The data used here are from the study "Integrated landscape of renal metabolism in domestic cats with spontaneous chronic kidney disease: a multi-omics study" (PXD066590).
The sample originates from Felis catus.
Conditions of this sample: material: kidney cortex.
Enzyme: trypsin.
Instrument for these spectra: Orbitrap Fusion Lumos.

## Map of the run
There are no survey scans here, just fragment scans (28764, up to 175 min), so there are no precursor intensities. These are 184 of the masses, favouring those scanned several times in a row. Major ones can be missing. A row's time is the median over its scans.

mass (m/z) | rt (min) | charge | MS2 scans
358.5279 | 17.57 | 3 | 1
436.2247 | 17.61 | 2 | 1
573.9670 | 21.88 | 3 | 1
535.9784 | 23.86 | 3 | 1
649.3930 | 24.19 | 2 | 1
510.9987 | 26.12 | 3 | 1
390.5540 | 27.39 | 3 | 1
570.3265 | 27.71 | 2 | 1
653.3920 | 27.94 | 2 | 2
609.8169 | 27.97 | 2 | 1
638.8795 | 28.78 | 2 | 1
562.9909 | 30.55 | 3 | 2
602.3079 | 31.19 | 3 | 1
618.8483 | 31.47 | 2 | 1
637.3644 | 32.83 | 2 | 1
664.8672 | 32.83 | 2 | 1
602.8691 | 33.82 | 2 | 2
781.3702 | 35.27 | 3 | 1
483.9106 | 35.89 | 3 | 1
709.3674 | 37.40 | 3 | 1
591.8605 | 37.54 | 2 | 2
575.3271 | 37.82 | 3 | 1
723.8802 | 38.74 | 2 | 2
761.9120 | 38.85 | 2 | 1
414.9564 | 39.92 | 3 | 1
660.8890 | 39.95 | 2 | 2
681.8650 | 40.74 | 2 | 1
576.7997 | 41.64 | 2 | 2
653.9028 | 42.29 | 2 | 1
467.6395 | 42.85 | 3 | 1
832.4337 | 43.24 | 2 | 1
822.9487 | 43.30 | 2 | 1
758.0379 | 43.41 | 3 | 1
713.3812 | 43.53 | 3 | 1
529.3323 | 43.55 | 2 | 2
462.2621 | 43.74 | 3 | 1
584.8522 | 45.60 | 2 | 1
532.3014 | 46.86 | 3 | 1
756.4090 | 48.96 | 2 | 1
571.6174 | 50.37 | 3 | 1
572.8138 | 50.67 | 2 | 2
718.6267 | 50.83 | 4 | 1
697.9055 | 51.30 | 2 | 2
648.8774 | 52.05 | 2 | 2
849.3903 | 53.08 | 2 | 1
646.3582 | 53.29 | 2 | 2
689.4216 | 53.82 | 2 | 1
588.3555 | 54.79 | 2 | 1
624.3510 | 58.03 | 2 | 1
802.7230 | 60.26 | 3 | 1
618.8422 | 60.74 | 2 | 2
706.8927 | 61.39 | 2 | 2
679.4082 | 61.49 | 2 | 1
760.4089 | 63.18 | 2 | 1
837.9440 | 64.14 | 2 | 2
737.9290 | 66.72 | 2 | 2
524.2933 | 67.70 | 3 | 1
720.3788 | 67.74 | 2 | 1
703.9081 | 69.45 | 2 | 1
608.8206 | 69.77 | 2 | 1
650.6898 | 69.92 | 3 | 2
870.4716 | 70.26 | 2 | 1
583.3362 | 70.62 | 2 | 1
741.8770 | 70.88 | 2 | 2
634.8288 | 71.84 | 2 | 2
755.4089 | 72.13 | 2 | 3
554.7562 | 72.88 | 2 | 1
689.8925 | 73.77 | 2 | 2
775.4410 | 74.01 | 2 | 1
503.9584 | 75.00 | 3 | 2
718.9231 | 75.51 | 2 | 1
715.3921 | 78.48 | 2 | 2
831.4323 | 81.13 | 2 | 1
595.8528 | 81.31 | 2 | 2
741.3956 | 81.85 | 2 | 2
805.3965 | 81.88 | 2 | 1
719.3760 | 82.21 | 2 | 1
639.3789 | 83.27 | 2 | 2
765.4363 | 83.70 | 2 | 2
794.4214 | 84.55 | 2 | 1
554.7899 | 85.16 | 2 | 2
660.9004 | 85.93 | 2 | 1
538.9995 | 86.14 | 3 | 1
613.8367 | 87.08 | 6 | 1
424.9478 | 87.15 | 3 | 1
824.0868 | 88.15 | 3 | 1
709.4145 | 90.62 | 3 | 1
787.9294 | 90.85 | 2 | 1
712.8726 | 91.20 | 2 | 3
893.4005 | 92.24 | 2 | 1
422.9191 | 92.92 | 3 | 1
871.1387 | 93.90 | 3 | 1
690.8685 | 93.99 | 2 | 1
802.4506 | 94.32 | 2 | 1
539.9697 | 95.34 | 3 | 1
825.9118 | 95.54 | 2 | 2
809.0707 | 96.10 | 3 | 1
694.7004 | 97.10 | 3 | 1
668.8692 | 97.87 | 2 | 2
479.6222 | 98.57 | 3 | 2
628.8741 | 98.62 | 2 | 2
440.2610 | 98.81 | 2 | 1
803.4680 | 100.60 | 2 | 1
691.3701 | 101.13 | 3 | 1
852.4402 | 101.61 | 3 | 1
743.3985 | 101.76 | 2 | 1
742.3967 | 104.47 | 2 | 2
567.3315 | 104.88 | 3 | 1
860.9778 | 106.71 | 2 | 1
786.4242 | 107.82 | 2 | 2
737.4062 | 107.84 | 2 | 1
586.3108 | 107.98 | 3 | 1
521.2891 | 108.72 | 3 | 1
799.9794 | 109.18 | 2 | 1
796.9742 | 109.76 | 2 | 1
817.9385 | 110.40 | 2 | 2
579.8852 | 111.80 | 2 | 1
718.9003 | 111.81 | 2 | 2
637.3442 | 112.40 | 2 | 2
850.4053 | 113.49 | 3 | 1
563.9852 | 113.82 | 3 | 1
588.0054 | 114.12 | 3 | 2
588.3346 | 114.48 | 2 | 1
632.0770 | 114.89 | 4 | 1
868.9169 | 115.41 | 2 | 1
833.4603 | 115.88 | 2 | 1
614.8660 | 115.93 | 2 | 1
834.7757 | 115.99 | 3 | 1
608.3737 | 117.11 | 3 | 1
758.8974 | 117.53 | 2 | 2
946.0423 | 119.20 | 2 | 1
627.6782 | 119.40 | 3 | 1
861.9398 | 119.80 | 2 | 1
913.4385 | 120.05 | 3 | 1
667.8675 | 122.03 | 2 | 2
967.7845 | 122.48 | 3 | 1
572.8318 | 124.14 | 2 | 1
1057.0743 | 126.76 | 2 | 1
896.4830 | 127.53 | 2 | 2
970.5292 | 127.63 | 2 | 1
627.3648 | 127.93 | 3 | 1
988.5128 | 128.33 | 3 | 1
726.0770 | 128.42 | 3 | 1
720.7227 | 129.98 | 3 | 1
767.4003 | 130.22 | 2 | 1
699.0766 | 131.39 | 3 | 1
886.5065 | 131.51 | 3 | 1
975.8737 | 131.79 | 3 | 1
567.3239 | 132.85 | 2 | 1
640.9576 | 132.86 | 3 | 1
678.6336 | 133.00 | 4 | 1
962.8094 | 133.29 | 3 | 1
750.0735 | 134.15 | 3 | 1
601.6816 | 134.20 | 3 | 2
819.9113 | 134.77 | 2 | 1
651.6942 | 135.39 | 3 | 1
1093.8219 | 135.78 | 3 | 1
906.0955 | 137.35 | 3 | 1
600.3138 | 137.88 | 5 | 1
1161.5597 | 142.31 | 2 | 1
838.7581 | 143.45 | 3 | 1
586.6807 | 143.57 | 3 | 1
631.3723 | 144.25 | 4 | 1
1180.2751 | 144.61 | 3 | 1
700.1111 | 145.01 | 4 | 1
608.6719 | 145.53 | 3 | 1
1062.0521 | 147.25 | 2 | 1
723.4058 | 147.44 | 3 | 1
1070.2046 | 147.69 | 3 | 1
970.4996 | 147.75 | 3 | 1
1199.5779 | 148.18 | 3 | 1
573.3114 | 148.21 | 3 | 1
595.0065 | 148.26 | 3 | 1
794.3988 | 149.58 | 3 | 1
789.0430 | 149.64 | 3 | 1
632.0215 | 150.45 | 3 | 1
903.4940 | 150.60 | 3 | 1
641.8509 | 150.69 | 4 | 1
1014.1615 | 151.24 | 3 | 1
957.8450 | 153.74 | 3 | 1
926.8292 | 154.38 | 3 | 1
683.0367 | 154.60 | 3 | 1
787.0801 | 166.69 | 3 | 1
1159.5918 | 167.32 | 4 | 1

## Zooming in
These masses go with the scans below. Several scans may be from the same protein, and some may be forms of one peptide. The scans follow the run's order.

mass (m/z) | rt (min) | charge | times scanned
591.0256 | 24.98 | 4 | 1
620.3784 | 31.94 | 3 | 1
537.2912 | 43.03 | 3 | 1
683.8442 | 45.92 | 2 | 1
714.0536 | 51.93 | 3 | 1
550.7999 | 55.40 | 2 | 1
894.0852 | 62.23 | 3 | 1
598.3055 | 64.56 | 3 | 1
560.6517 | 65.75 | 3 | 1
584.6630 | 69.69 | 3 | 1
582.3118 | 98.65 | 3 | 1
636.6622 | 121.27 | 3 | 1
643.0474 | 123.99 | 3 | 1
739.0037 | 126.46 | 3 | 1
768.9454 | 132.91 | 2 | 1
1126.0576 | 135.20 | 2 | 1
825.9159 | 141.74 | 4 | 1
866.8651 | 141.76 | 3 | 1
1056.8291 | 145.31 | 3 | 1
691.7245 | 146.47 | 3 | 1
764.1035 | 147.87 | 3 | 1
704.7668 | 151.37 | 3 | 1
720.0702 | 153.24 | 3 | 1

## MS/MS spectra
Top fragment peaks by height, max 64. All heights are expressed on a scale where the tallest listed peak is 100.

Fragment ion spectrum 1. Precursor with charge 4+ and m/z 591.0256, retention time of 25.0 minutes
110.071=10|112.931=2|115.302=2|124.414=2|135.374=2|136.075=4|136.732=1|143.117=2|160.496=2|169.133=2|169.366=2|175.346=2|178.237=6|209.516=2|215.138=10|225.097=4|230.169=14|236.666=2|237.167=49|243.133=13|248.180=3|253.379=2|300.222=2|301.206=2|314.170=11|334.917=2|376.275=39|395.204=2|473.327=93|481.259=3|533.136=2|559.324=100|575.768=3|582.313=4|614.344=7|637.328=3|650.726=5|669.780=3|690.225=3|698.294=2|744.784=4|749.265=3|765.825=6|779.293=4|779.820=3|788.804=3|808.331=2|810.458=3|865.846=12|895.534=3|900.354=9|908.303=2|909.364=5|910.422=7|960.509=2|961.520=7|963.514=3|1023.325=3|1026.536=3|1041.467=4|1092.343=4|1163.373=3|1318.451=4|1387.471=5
Peak assignments:
376.275 → y1
473.327 → y2
237.167 → y2++
243.133 → b2
314.170 → b3
637.328 → b6
910.422 → b9
1041.467 → b10
669.780 → b12++
698.294 → b13++
779.820 → b14++
808.331 → b15++
865.846 → b16++
909.364 → b17++
900.354 → b17-H2O++
215.138 → a2
225.097 → internal SH
395.204 → internal AVSH
110.071 → immonium H
136.075 → immonium Y
230.169 → whole tag
Ranking:
- LEAVSHASDMHC(cam)GYGDSAPK(tmt) (confidence 0.99)
From: Adenylyl cyclase-associated protein (CAP1, A0ABI8AJ08)

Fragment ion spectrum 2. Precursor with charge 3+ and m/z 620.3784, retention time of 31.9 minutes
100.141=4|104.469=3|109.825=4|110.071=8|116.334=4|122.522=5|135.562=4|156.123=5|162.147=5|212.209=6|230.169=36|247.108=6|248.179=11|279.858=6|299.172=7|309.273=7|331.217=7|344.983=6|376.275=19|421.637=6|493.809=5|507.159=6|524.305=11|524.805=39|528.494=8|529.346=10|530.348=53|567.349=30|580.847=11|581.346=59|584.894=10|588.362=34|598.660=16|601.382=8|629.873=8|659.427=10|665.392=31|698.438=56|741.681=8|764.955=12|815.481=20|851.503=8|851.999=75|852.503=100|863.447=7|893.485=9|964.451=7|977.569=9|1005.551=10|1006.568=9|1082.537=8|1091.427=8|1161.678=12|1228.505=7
Peak assignments:
376.275 → y1
530.348 → y3
601.382 → y4
698.438 → y5
584.894 → y7++
764.955 → y11++
331.217 → b1
524.805 → b6++
1161.678 → b7
581.346 → b7++
629.873 → b8++
665.392 → b9++
230.169 → whole tag
Ranking:
- (tmt)-TSGSEK(tmt)LPAPGK(tmt) (confidence 0.99)
From: Ladinin-1 (LAD1, A0ABI7W7U8)

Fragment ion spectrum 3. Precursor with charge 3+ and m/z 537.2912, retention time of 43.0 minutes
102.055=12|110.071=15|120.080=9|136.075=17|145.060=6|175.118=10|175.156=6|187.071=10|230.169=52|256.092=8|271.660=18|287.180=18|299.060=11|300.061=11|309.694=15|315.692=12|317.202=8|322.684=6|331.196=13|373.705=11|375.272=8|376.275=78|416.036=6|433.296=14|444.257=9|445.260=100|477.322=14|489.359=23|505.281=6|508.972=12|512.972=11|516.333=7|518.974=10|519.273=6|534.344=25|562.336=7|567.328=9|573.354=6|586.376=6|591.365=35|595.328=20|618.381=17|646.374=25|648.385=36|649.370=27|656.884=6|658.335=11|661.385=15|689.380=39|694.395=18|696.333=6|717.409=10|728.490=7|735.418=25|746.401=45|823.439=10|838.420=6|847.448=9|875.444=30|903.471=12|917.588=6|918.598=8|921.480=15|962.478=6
Peak assignments:
376.275 → y1
477.322 → y2
534.344 → y3
591.365 → y4
648.385 → y5
735.418 → y6
921.480 → y8
445.260 → b2
689.380 → b4
746.401 → b5
875.444 → b6
962.478 → b7
516.333 → y3-H2O
573.354 → y4-H2O
287.180 → y4-H2O++
315.692 → y5-H2O++
717.409 → y6-H2O
903.471 → y8-H2O
661.385 → a4
847.448 → a6
145.060 → internal SG
187.071 → internal GE
102.055 → immonium E
120.080 → immonium F
230.169 → whole tag
Ranking:
- (tmt)-TNPFGESGGGTK(tmt) (confidence 0.99)
From: Adaptor protein, phosphotyrosine interacting with PH domain and leucine zipper 1 (APPL1, A0ABI7ZPM7)

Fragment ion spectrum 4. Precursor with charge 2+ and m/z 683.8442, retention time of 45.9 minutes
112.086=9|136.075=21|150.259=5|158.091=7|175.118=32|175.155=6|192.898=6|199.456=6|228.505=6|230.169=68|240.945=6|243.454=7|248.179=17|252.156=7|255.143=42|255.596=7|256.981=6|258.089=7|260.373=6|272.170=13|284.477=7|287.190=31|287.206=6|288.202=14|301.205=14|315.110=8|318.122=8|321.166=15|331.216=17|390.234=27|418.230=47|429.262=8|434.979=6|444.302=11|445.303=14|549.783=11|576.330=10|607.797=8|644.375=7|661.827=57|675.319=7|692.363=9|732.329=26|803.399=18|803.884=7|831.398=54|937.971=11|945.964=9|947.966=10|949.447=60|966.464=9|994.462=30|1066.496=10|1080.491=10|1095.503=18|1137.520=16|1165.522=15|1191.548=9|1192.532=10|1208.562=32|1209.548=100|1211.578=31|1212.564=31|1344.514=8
Peak assignments:
175.118 → y1
272.170 → y2
692.363 → y6
949.447 → y8
1080.491 → y9
287.190 → b1
418.230 → b2
675.319 → b4
732.329 → b5
831.398 → b6
994.462 → b7
1095.503 → b8
158.091 → y1-NH3
255.143 → y2-NH3
390.234 → a2
803.399 → a6
966.464 → a7
315.110 → internal PC(cam)G
112.086 → immonium R-NH3
136.075 → immonium Y
230.169 → whole tag
Ranking:
- (tmt)-GMPC(cam)GVYTPR (confidence 0.99)
From: Insulin-like growth factor-binding protein 4 (IGFBP4, A0ABI7ZTT4)

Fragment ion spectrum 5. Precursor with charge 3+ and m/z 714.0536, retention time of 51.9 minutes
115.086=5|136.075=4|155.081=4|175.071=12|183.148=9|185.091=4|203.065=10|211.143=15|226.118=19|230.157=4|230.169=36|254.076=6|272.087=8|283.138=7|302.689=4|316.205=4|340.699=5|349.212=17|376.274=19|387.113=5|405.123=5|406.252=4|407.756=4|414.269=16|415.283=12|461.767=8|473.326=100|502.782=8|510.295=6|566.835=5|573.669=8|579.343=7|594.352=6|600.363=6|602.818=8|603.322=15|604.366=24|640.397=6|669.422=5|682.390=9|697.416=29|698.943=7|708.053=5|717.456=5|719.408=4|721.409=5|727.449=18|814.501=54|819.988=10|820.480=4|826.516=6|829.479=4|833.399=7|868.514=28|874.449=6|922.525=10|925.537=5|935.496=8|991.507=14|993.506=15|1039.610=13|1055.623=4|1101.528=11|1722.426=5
Peak assignments:
376.274 → y1
473.326 → y2
604.366 → y3
302.689 → y3++
717.456 → y4
814.501 → y5
407.756 → y5++
1039.610 → y7
698.943 → y8++
727.449 → y9++
819.988 → y11++
868.514 → y12++
203.065 → b2
405.123 → b4
1101.528 → b9
925.537 → y6-NH3
272.087 → b3-H2O
387.113 → b4-H2O
175.071 → a2
708.053 → prec-H2O+++
155.081 → internal PG
183.148 → internal PL-CO
211.143 → internal PL
226.118 → internal PQ
283.138 → internal PGQ
415.283 → internal GK(tmt)
600.363 → internal GQGK(tmt)
640.397 → internal QGK(tmt)P
697.416 → internal PGQGK(tmt)
230.169 → whole tag
Ranking:
- DSSDPGQGK(tmt)PQPLMPK(tmt) (confidence 0.99)
From: Ladinin-1 (LAD1, A0ABI7W7U8)

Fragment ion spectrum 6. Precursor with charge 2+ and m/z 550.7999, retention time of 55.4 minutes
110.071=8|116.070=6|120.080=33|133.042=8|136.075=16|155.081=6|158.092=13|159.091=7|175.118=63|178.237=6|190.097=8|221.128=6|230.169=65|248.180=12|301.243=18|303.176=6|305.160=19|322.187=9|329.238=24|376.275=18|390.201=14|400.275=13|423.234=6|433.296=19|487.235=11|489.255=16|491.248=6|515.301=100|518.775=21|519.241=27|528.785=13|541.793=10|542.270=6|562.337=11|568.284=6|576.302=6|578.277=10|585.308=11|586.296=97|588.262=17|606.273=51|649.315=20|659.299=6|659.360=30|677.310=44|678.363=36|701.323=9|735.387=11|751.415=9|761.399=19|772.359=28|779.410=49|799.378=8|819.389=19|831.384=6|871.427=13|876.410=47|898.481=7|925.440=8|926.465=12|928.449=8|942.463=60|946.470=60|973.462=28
Peak assignments:
175.118 → y1
322.187 → y2
423.234 → y3
586.296 → y4
701.323 → y5
772.359 → y6
329.238 → b1
400.275 → b2
515.301 → b3
678.363 → b4
779.410 → b5
158.092 → y1-NH3
305.160 → y2-NH3
568.284 → y4-H2O
761.399 → b5-H2O
301.243 → a1
751.415 → a5
541.793 → prec-H2O++
120.080 → immonium F
136.075 → immonium Y
230.169 → whole tag
Ranking:
- (tmt)-VADYTFR (confidence 0.99)
From: N-acylglucosamine 2-epimerase (RENBP, A0ABI7VT83)

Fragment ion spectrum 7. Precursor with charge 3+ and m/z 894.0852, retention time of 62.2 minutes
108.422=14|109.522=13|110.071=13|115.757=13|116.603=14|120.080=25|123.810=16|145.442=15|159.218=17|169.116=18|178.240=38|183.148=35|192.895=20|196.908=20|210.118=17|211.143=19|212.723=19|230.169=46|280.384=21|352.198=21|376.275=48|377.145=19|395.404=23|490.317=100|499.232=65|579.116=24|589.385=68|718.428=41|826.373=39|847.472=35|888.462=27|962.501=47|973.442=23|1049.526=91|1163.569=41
Peak assignments:
376.275 → y1
490.317 → y2
589.385 → y3
718.428 → y4
847.472 → y5
962.501 → y6
1049.526 → y7
1163.569 → y8
352.198 → b3
499.232 → b4
826.373 → b7
973.442 → b8
183.148 → internal PL-CO
211.143 → internal PL
110.071 → immonium H
120.080 → immonium F
230.169 → whole tag
Ranking:
- THIM(ox)PTEFSSC(cam)PLNSDEEVNK(tmt) (confidence 0.99)
From: Chromosome 11 open reading frame 54 (CD1H11orf54, A0ABI7XIT2)

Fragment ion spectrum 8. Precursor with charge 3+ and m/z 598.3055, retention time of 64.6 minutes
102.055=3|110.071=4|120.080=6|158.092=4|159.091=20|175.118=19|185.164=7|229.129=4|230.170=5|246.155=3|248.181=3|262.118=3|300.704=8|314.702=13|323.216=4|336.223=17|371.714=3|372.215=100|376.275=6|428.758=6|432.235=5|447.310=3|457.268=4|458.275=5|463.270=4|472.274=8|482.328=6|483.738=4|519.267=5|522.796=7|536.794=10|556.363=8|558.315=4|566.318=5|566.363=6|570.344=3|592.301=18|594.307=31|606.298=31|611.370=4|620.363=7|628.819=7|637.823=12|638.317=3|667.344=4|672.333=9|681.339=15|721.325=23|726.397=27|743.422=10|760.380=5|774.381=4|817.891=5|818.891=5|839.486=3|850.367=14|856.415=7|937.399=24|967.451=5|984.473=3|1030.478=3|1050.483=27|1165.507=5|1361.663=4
Peak assignments:
175.118 → y1
246.155 → y2
432.235 → y3
519.267 → y4
606.298 → y5
721.325 → y6
850.367 → y7
937.399 → y8
1050.483 → y9
1165.507 → y10
314.702 → b3++
743.422 → b4
372.215 → b4++
428.758 → b5++
472.274 → b6++
536.794 → b7++
594.307 → b8++
637.823 → b9++
1361.663 → b10
681.339 → b10++
774.381 → b11++
158.092 → y1-NH3
229.129 → y2-NH3
482.328 → b2-NH3
611.370 → b3-NH3
726.397 → b4-NH3
839.486 → b5-NH3
463.270 → b6-H2O++
628.819 → b9-H2O++
672.333 → b10-H2O++
592.301 → prec-H2O+++
102.055 → immonium E
159.091 → immonium W
230.170 → whole tag
Ranking:
- (tmt)-RLEDISEDSSWAR (confidence 0.99)
From: Solute carrier family 5 member 2 (SLC5A2, A0ABI7Y3G9)

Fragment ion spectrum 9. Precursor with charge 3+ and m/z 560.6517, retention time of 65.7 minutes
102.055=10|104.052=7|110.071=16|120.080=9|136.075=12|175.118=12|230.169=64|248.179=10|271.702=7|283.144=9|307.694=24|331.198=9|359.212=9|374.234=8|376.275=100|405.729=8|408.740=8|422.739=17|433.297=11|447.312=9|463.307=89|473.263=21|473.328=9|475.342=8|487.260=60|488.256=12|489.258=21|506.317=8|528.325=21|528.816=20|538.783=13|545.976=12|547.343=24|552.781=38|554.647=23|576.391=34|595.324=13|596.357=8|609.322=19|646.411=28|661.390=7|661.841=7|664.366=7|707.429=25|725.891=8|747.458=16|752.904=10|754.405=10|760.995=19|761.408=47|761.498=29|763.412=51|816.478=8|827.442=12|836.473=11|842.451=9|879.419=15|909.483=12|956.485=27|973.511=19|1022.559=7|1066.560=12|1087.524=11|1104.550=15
Peak assignments:
376.275 → y1
463.307 → y2
576.391 → y3
707.429 → y4
836.473 → y5
1066.560 → y7
307.694 → b3++
422.739 → b5++
973.511 → b6
487.260 → b6++
1104.550 → b7
552.781 → b7++
609.322 → b8++
827.442 → b5-NH3
956.485 → b6-NH3
1087.524 → b7-NH3
554.647 → prec-H2O+++
102.055 → immonium E
104.052 → immonium M
230.169 → whole tag
Ranking:
- (tmt)-LRDTEEMLSK(tmt) (confidence 0.99)
From: Charged multivesicular body protein 4B (CHMP4B, A0ABI8A9Z4)

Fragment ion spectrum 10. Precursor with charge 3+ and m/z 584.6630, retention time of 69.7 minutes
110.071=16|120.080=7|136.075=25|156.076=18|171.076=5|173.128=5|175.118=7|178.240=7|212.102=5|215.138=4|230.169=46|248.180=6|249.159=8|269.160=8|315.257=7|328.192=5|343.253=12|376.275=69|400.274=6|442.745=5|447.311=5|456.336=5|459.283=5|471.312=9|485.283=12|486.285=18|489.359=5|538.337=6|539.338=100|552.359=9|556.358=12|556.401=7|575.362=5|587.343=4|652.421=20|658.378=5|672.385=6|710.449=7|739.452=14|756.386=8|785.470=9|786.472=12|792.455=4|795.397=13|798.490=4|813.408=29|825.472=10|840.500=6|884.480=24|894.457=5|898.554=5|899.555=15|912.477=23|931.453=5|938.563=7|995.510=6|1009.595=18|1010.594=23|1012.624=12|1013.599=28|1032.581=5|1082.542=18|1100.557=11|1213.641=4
Peak assignments:
376.275 → y1
539.338 → y2
652.421 → y3
739.452 → y4
840.500 → y5
756.386 → b6
813.408 → b7
912.477 → b8
1100.557 → b10
1213.641 → b11
795.397 → b7-H2O
894.457 → b8-H2O
995.510 → b9-H2O
1082.542 → b10-H2O
215.138 → a2
884.480 → a8
136.075 → immonium Y
230.169 → whole tag
Ranking:
- ELIRDEGVTSLYK(tmt) (confidence 0.99)
From: Solute carrier family 25 member 20 (SLC25A20, A0ABI8AT07)

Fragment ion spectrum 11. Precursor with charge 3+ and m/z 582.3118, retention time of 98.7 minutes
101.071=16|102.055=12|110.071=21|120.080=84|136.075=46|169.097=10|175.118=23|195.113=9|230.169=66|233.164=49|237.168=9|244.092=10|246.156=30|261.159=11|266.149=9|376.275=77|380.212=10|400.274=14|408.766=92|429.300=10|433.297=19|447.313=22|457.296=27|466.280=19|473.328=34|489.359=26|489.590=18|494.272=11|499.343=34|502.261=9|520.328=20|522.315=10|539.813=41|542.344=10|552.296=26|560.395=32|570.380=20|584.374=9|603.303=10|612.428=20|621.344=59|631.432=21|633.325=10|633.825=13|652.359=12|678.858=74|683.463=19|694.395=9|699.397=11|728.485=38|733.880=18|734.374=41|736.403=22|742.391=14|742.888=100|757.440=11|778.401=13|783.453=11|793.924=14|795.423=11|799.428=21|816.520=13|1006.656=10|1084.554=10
Peak assignments: no assignments
Ranking: unknown

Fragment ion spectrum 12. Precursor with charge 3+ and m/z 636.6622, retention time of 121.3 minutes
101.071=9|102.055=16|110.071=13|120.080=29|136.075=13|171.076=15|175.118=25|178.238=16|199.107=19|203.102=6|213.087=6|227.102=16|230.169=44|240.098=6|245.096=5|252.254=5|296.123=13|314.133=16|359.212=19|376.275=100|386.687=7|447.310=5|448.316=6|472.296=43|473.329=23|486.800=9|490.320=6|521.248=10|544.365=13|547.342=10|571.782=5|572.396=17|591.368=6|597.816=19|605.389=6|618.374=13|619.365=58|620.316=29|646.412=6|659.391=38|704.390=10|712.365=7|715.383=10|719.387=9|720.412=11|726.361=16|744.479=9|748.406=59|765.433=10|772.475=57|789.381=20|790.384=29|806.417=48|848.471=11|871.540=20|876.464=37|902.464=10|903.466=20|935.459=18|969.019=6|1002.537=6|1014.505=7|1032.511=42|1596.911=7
Peak assignments:
175.118 → y1
521.248 → y4
620.316 → y5
719.387 → y6
806.417 → y7
935.459 → y8
1032.511 → y9
359.212 → b1
472.296 → b2
619.365 → b3
748.406 → b4
876.464 → b5
1014.505 → y9-H2O
571.782 → y10-H2O++
591.368 → a3
720.412 → a4
848.471 → a5
296.123 → internal PES-H2O
314.133 → internal PES
101.071 → immonium Q
102.055 → immonium E
120.080 → immonium F
230.169 → whole tag
Ranking:
- (tmt)-EIFEQPESVVNTMR (confidence 0.99)
From: glutamine--fructose-6-phosphate transaminase (isomerizing) (GFPT1, A0ABI7ZBA2)

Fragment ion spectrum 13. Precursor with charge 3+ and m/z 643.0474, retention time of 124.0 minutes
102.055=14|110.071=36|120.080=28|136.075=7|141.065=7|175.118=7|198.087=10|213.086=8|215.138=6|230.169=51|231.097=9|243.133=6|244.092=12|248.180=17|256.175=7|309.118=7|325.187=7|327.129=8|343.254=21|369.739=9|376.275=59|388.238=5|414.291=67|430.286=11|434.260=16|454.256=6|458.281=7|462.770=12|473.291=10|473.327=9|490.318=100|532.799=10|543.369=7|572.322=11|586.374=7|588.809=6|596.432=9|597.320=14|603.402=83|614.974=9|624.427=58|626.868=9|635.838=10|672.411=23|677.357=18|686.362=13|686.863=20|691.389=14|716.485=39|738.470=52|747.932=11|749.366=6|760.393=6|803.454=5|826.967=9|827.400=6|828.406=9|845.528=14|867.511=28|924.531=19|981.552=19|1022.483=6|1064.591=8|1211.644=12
Peak assignments:
376.275 → y1
490.318 → y2
603.402 → y3
716.485 → y4
845.528 → y5
343.254 → b1
414.291 → b2
624.427 → b4
738.470 → b5
867.511 → b6
924.531 → b7
981.552 → b8
1211.644 → b10
473.291 → y2-NH3
586.374 → y3-NH3
1064.591 → b9-H2O
596.432 → a4
213.086 → internal TE-H2O
215.138 → internal EL-CO
231.097 → internal TE
243.133 → internal EL
244.092 → internal NE
325.187 → internal PLN
102.055 → immonium E
230.169 → whole tag
Ranking:
- (tmt)-LAPLNEGGTELLNK(tmt) (confidence 0.99)
From: Leucine zipper transcription factor-like protein 1 (LZTFL1, A0ABI7ZAG7)

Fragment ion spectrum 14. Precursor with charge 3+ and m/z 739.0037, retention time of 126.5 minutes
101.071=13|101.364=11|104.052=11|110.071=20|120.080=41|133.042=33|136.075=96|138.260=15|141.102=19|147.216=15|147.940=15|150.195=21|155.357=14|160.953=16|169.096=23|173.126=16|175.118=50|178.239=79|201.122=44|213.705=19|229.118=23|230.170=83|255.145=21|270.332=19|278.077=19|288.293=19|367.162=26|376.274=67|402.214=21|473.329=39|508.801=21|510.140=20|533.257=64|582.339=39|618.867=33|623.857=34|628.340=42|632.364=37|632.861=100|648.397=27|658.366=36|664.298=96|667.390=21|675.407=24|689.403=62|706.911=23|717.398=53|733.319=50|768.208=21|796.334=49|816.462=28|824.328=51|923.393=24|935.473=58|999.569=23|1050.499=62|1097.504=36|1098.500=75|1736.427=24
Peak assignments: no assignments
Ranking: no reliable match

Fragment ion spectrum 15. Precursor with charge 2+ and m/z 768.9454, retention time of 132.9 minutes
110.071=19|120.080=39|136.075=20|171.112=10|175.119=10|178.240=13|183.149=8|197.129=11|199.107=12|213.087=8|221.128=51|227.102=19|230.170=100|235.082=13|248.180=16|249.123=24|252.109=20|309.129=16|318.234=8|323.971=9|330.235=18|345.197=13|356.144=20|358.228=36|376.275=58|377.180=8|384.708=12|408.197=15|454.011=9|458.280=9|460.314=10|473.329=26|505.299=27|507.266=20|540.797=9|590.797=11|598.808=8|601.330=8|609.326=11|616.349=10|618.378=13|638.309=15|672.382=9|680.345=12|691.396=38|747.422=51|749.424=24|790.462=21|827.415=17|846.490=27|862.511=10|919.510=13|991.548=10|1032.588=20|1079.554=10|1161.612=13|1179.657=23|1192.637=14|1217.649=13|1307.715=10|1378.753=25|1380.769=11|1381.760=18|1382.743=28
Peak assignments:
376.275 → y1
691.396 → y3
790.462 → y4
919.510 → y5
1179.657 → y7
358.228 → b1
505.299 → b2
618.378 → b3
747.422 → b4
846.490 → b5
1161.612 → b7
330.235 → a1
120.080 → immonium F
230.170 → whole tag
Ranking:
- (tmt)-QFLEVWEK(tmt) (confidence 0.99)
From: Acylamino-acid-releasing enzyme (RNF123, A0ABI7ZM50)

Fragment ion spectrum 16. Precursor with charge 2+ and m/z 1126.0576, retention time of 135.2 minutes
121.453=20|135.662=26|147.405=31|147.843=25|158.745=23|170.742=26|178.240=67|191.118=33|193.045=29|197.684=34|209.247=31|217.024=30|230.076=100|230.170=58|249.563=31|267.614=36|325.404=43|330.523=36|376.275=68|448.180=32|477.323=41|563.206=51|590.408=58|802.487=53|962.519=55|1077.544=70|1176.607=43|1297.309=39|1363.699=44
Peak assignments:
376.275 → y1
477.323 → y2
590.408 → y3
802.487 → y5
962.519 → y6
1077.544 → y7
1176.607 → y8
230.076 → b2
448.180 → b4
563.206 → b5
230.170 → whole tag
Ranking:
- DNFADVQVSVVDC(cam)PDLTK(tmt) (confidence 0.99)
From: Chromosome 11 open reading frame 54 (CD1H11orf54, A0ABI7XIT2)

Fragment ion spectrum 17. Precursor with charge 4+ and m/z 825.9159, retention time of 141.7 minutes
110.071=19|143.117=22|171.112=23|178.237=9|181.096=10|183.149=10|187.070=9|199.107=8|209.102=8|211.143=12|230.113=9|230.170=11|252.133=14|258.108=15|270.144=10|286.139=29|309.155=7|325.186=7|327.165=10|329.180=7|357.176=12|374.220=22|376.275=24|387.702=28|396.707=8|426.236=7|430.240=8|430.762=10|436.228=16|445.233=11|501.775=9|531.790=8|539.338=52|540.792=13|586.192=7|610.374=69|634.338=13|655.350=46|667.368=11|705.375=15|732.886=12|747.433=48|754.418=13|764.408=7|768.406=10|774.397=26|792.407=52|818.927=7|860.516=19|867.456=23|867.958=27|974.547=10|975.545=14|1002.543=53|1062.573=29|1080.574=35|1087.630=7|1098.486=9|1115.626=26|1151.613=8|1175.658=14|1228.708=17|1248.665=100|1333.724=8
Peak assignments:
376.275 → y1
539.338 → y2
610.374 → y3
747.433 → y4
374.220 → y4++
860.516 → y5
430.762 → y5++
975.545 → y6
1062.573 → y7
531.790 → y7++
1175.658 → y8
1333.724 → y10
667.368 → y10++
732.886 → y11++
768.406 → y12++
818.927 → y13++
867.456 → y14++
171.112 → b2
286.139 → b3
357.176 → b4
143.117 → a2
329.180 → a4
181.096 → internal PT-H2O
183.149 → internal LP-CO
187.070 → internal AD
199.107 → internal PT
209.102 → internal AH
211.143 → internal LP
230.113 → internal TQ
252.133 → internal PTA-H2O
258.108 → internal ADA
270.144 → internal PTA
110.071 → immonium H
230.170 → whole tag
867.958 → y14++ M+1
Ranking:
- VADALTQAVAHM(ox)DDLPTAMSALSDLHAYK(tmt) (confidence 0.99)
From: Hemoglobin subunit alpha (HBA, P07405) (or a close relative)

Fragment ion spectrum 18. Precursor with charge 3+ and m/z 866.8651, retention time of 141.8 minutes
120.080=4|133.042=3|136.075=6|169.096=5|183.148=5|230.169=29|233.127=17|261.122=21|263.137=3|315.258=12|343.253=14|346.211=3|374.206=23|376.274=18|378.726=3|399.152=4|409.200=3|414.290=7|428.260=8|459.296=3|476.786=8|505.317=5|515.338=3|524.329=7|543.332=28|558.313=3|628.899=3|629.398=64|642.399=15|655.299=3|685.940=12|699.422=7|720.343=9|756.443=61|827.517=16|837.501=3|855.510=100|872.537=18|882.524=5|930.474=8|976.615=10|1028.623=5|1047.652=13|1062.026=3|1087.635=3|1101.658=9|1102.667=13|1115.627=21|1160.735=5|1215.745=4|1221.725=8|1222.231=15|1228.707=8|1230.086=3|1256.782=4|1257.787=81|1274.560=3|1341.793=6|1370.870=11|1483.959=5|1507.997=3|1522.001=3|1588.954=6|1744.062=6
Peak assignments:
376.274 → y1
505.317 → y2
976.615 → y4
1047.652 → y5
524.329 → y5++
1160.735 → y6
1257.787 → y7
629.398 → y7++
1370.870 → y8
685.940 → y8++
1483.959 → y9
1744.062 → y11
872.537 → y11++
1028.623 → y15++
343.253 → b1
414.290 → b2
543.332 → b3
642.399 → b4
699.422 → b5
756.443 → b6
855.510 → b7
1115.627 → b9
1228.707 → b10
1341.793 → b11
837.501 → b7-H2O
315.258 → a1
515.338 → a3
827.517 → a7
1087.635 → a9
233.127 → internal PY-CO
261.122 → internal PY
374.206 → internal PYL
882.524 → internal PLANK(tmt)E
136.075 → immonium Y
230.169 → whole tag
Ranking:
- (tmt)-IAEVGGVPYLLPLANK(tmt)EK(tmt) (confidence 0.99)
From: Chromosome 11 open reading frame 54 (CD1H11orf54, A0ABI7XIT2)

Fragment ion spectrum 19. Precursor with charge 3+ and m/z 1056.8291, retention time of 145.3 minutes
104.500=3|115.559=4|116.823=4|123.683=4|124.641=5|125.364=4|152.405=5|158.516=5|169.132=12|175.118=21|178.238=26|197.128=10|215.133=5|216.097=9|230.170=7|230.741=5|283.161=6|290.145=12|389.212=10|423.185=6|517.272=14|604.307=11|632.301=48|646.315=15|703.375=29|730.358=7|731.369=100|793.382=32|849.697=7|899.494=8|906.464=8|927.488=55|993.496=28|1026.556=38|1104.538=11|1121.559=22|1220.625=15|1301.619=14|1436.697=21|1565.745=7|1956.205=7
Peak assignments:
175.118 → y1
290.145 → y2
389.212 → y3
517.272 → y4
646.315 → y5
793.382 → y6
906.464 → y7
993.496 → y8
1121.559 → y9
1220.625 → y10
1436.697 → y12
1565.745 → y13
632.301 → b4
731.369 → b5
927.488 → b7
1026.556 → b8
1301.619 → b10
1104.538 → y9-NH3
604.307 → a4
703.375 → a5
899.494 → a7
169.132 → internal VP-CO
197.128 → internal VP
216.097 → internal SQ
230.170 → whole tag
Ranking:
- (tmt)-GGQC(cam)VPVVC(cam)DSSQESEVQSLFEQVDR (confidence 0.99)
From: Dehydrogenase/reductase 1 (DHRS1, A0ABI8A5J3)

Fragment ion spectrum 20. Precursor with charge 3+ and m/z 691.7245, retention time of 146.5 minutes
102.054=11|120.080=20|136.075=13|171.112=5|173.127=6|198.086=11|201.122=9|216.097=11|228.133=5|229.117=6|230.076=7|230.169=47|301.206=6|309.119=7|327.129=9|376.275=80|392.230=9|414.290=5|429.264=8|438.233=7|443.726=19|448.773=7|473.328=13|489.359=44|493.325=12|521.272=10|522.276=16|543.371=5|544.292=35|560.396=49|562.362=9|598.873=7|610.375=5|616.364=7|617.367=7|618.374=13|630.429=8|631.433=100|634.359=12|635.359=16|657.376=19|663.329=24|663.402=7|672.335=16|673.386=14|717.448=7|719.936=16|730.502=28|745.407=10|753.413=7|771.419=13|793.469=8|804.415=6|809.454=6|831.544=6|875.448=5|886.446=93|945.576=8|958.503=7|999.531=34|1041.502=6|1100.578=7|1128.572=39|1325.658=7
Peak assignments:
376.275 → y1
489.359 → y2
560.396 → y3
631.433 → y4
730.502 → y5
831.544 → y6
301.206 → b1
429.264 → b2
544.292 → b3
657.376 → b4
771.419 → b5
886.446 → b6
999.531 → b7
1128.572 → b8
543.371 → y3-NH3
753.413 → b5-H2O
1325.658 → b10-H2O
1100.578 → a8
171.112 → internal VA
173.127 → internal TV-CO
198.086 → internal NT-H2O
201.122 → internal TV
216.097 → internal NT
228.133 → internal LN
229.117 → internal DL
230.076 → internal ND
102.054 → immonium E
230.169 → whole tag
Ranking:
- (tmt)-AQDLNDLENTVAALK(tmt) (confidence 0.99)
From: Leucine zipper transcription factor-like protein 1 (LZTFL1, A0ABI7ZAG7)

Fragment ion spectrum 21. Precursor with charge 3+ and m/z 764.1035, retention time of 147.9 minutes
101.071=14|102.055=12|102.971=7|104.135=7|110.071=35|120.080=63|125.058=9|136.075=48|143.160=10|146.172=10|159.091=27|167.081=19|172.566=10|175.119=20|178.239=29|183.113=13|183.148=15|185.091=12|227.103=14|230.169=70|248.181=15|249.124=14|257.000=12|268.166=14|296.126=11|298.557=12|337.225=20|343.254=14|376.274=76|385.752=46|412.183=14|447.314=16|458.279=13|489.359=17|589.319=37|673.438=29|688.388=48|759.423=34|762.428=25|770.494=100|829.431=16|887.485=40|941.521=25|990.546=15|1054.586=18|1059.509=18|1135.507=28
Peak assignments:
376.274 → y1
489.359 → y2
673.438 → y4
337.225 → y4++
770.494 → y5
385.752 → y5++
458.279 → b2
589.319 → b3
688.388 → b4
759.423 → b5
887.485 → b6
167.081 → internal PS-H2O
185.091 → internal PS
101.071 → immonium Q
120.080 → immonium F
230.169 → whole tag
Ranking:
- (tmt)-DLMVAQFSTPSLPPSLK(tmt) as its M+1 isotope (confidence 0.99)
From: Acylamino-acid-releasing enzyme (RNF123, A0ABI7ZM50)

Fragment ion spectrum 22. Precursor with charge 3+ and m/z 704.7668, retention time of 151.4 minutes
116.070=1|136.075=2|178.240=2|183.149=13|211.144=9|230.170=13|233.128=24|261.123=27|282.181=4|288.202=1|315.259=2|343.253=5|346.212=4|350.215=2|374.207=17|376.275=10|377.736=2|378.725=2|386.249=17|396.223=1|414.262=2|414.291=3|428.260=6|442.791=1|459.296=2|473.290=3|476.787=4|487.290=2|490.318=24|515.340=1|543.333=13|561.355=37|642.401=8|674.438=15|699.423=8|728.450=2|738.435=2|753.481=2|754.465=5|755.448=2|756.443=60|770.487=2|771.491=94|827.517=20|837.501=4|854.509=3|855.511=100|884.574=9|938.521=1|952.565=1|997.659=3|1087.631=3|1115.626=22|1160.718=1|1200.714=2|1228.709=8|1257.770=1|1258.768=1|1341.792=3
Compared with scan 18, the neutral mass is about 486.29 Da lighter. The peaks in common include scan 18's b4, b5, b6, b7, b9, b10, b11 and y1. Moved by the same mass, divided by the ion's charge: scan 18's y4 to 490.318 (y2 here), y5 to 561.355 (y3 here), y6 to 674.438 (y4 here), y7 to 771.491 (y5 here), y7++ to 386.249 (y5++ here).
Peak assignments:
376.275 → y1
490.318 → y2
561.355 → y3
674.438 → y4
771.491 → y5
386.249 → y5++
884.574 → y6
442.791 → y6++
997.659 → y7
1160.718 → y8
1257.770 → y9
343.253 → b1
414.291 → b2
543.333 → b3
642.401 → b4
699.423 → b5
756.443 → b6
855.511 → b7
952.565 → b8
1115.626 → b9
1228.709 → b10
1341.792 → b11
473.290 → y2-NH3
754.465 → y5-NH3
377.736 → y5-NH3++
738.435 → b6-H2O
837.501 → b7-H2O
315.259 → a1
515.340 → a3
728.450 → a6
827.517 → a7
1087.631 → a9
1200.714 → a10
183.149 → internal LP-CO
211.144 → internal LP
233.128 → internal PY-CO
261.123 → internal PY
282.181 → internal PLA
374.207 → internal PYL
396.223 → internal PLAN
487.290 → internal PYLL
136.075 → immonium Y
230.170 → whole tag
1258.768 → y9 M+1
Ranking:
- (tmt)-IAEVGGVPYLLPLANK(tmt) (confidence 0.99)
From: Chromosome 11 open reading frame 54 (CD1H11orf54, A0ABI7XIT2)

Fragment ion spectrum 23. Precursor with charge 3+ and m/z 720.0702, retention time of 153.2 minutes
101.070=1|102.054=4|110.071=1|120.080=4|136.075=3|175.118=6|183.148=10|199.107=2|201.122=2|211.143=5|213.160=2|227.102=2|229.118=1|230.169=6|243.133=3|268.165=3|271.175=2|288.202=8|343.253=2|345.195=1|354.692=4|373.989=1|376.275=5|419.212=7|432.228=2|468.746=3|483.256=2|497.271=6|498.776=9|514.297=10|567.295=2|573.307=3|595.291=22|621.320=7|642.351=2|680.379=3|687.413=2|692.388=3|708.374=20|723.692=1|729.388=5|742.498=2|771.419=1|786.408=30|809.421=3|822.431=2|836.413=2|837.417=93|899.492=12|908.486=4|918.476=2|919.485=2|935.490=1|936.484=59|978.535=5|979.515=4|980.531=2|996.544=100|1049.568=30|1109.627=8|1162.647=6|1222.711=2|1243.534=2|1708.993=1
Peak assignments:
175.118 → y1
288.202 → y2
514.297 → y4
642.351 → y5
729.388 → y6
786.408 → y7
899.492 → y8
996.544 → y9
498.776 → y9++
1109.627 → y10
1222.711 → y11
345.195 → b1
432.228 → b2
595.291 → b3
708.374 → b4
837.417 → b5
936.484 → b6
1049.568 → b7
1162.647 → b8
271.175 → y2-NH3
497.271 → y4-NH3
978.535 → y9-H2O
979.515 → y9-NH3
918.476 → b6-H2O
567.295 → a3
680.379 → a4
809.421 → a5
908.486 → a6
183.148 → internal LP-CO
199.107 → internal PE-CO
201.122 → internal EV-CO
211.143 → internal LP
213.160 → internal VL
227.102 → internal PE
229.118 → internal EV
243.133 → internal IE
268.165 → internal PLG
483.256 → internal PLGSQ
101.070 → immonium Q
102.054 → immonium E
136.075 → immonium Y
230.169 → whole tag
919.485 → b6-H2O M+1
Ranking:
- (tmt)-DSYIEVLLPLGSQPELR (confidence 0.99)
From: HotDog ACOT-type domain-containing protein (ACOT9, A0ABI7VY20)

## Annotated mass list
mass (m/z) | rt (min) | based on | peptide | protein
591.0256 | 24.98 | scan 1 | LEAVSHASDMHC(cam)GYGDSAPK(tmt) | CAP1
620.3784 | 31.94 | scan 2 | (tmt)-TSGSEK(tmt)LPAPGK(tmt) | LAD1
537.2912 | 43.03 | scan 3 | (tmt)-TNPFGESGGGTK(tmt) | APPL1
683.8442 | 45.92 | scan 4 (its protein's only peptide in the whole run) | (tmt)-GMPC(cam)GVYTPR | IGFBP4 (rests on one peptide)
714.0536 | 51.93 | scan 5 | DSSDPGQGK(tmt)PQPLMPK(tmt) | LAD1
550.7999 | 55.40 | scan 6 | (tmt)-VADYTFR | RENBP
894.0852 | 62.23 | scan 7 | THIM(ox)PTEFSSC(cam)PLNSDEEVNK(tmt) | CD1H11orf54
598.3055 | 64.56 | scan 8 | (tmt)-RLEDISEDSSWAR | SLC5A2
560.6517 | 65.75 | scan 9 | (tmt)-LRDTEEMLSK(tmt) | CHMP4B
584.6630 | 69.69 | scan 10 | ELIRDEGVTSLYK(tmt) | SLC25A20
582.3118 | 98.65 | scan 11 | unlabelled | -
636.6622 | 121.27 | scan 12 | (tmt)-EIFEQPESVVNTMR | GFPT1
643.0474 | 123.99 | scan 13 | (tmt)-LAPLNEGGTELLNK(tmt) | LZTFL1
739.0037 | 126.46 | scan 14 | unlabelled | -
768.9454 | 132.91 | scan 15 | (tmt)-QFLEVWEK(tmt) | RNF123
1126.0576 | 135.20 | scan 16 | DNFADVQVSVVDC(cam)PDLTK(tmt) | CD1H11orf54
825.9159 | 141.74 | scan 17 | VADALTQAVAHM(ox)DDLPTAMSALSDLHAYK(tmt) | HBA (or a close relative)
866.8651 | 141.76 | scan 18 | (tmt)-IAEVGGVPYLLPLANK(tmt)EK(tmt) | CD1H11orf54
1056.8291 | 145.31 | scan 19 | (tmt)-GGQC(cam)VPVVC(cam)DSSQESEVQSLFEQVDR | DHRS1
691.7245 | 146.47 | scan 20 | (tmt)-AQDLNDLENTVAALK(tmt) | LZTFL1
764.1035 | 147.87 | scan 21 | (tmt)-DLMVAQFSTPSLPPSLK(tmt) as its M+1 isotope | RNF123
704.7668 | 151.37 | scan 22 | (tmt)-IAEVGGVPYLLPLANK(tmt) | CD1H11orf54
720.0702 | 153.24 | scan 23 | (tmt)-DSYIEVLLPLGSQPELR | ACOT9

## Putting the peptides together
- Scans 2 and 5: 2 peptides of Ladinin-1 (LAD1, A0ABI7W7U8). These scans cover residues 119-134 and 230-241 of its 514 residues.
- Scans 7, 16, 18 and 22: 4 peptides of Chromosome 11 open reading frame 54 (CD1H11orf54, A0ABI7XIT2). These scans cover residues 9-26, 42-59 and 199-219 of its 298 residues.
- Scans 13 and 20: 2 peptides of Leucine zipper transcription factor-like protein 1 (LZTFL1, A0ABI7ZAG7). These scans cover residues 138-151 and 204-218 of its 298 residues.
- Scans 15 and 21: 2 peptides of Acylamino-acid-releasing enzyme (RNF123, A0ABI7ZM50). These scans cover residues 144-151 and 443-459 of its 757 residues.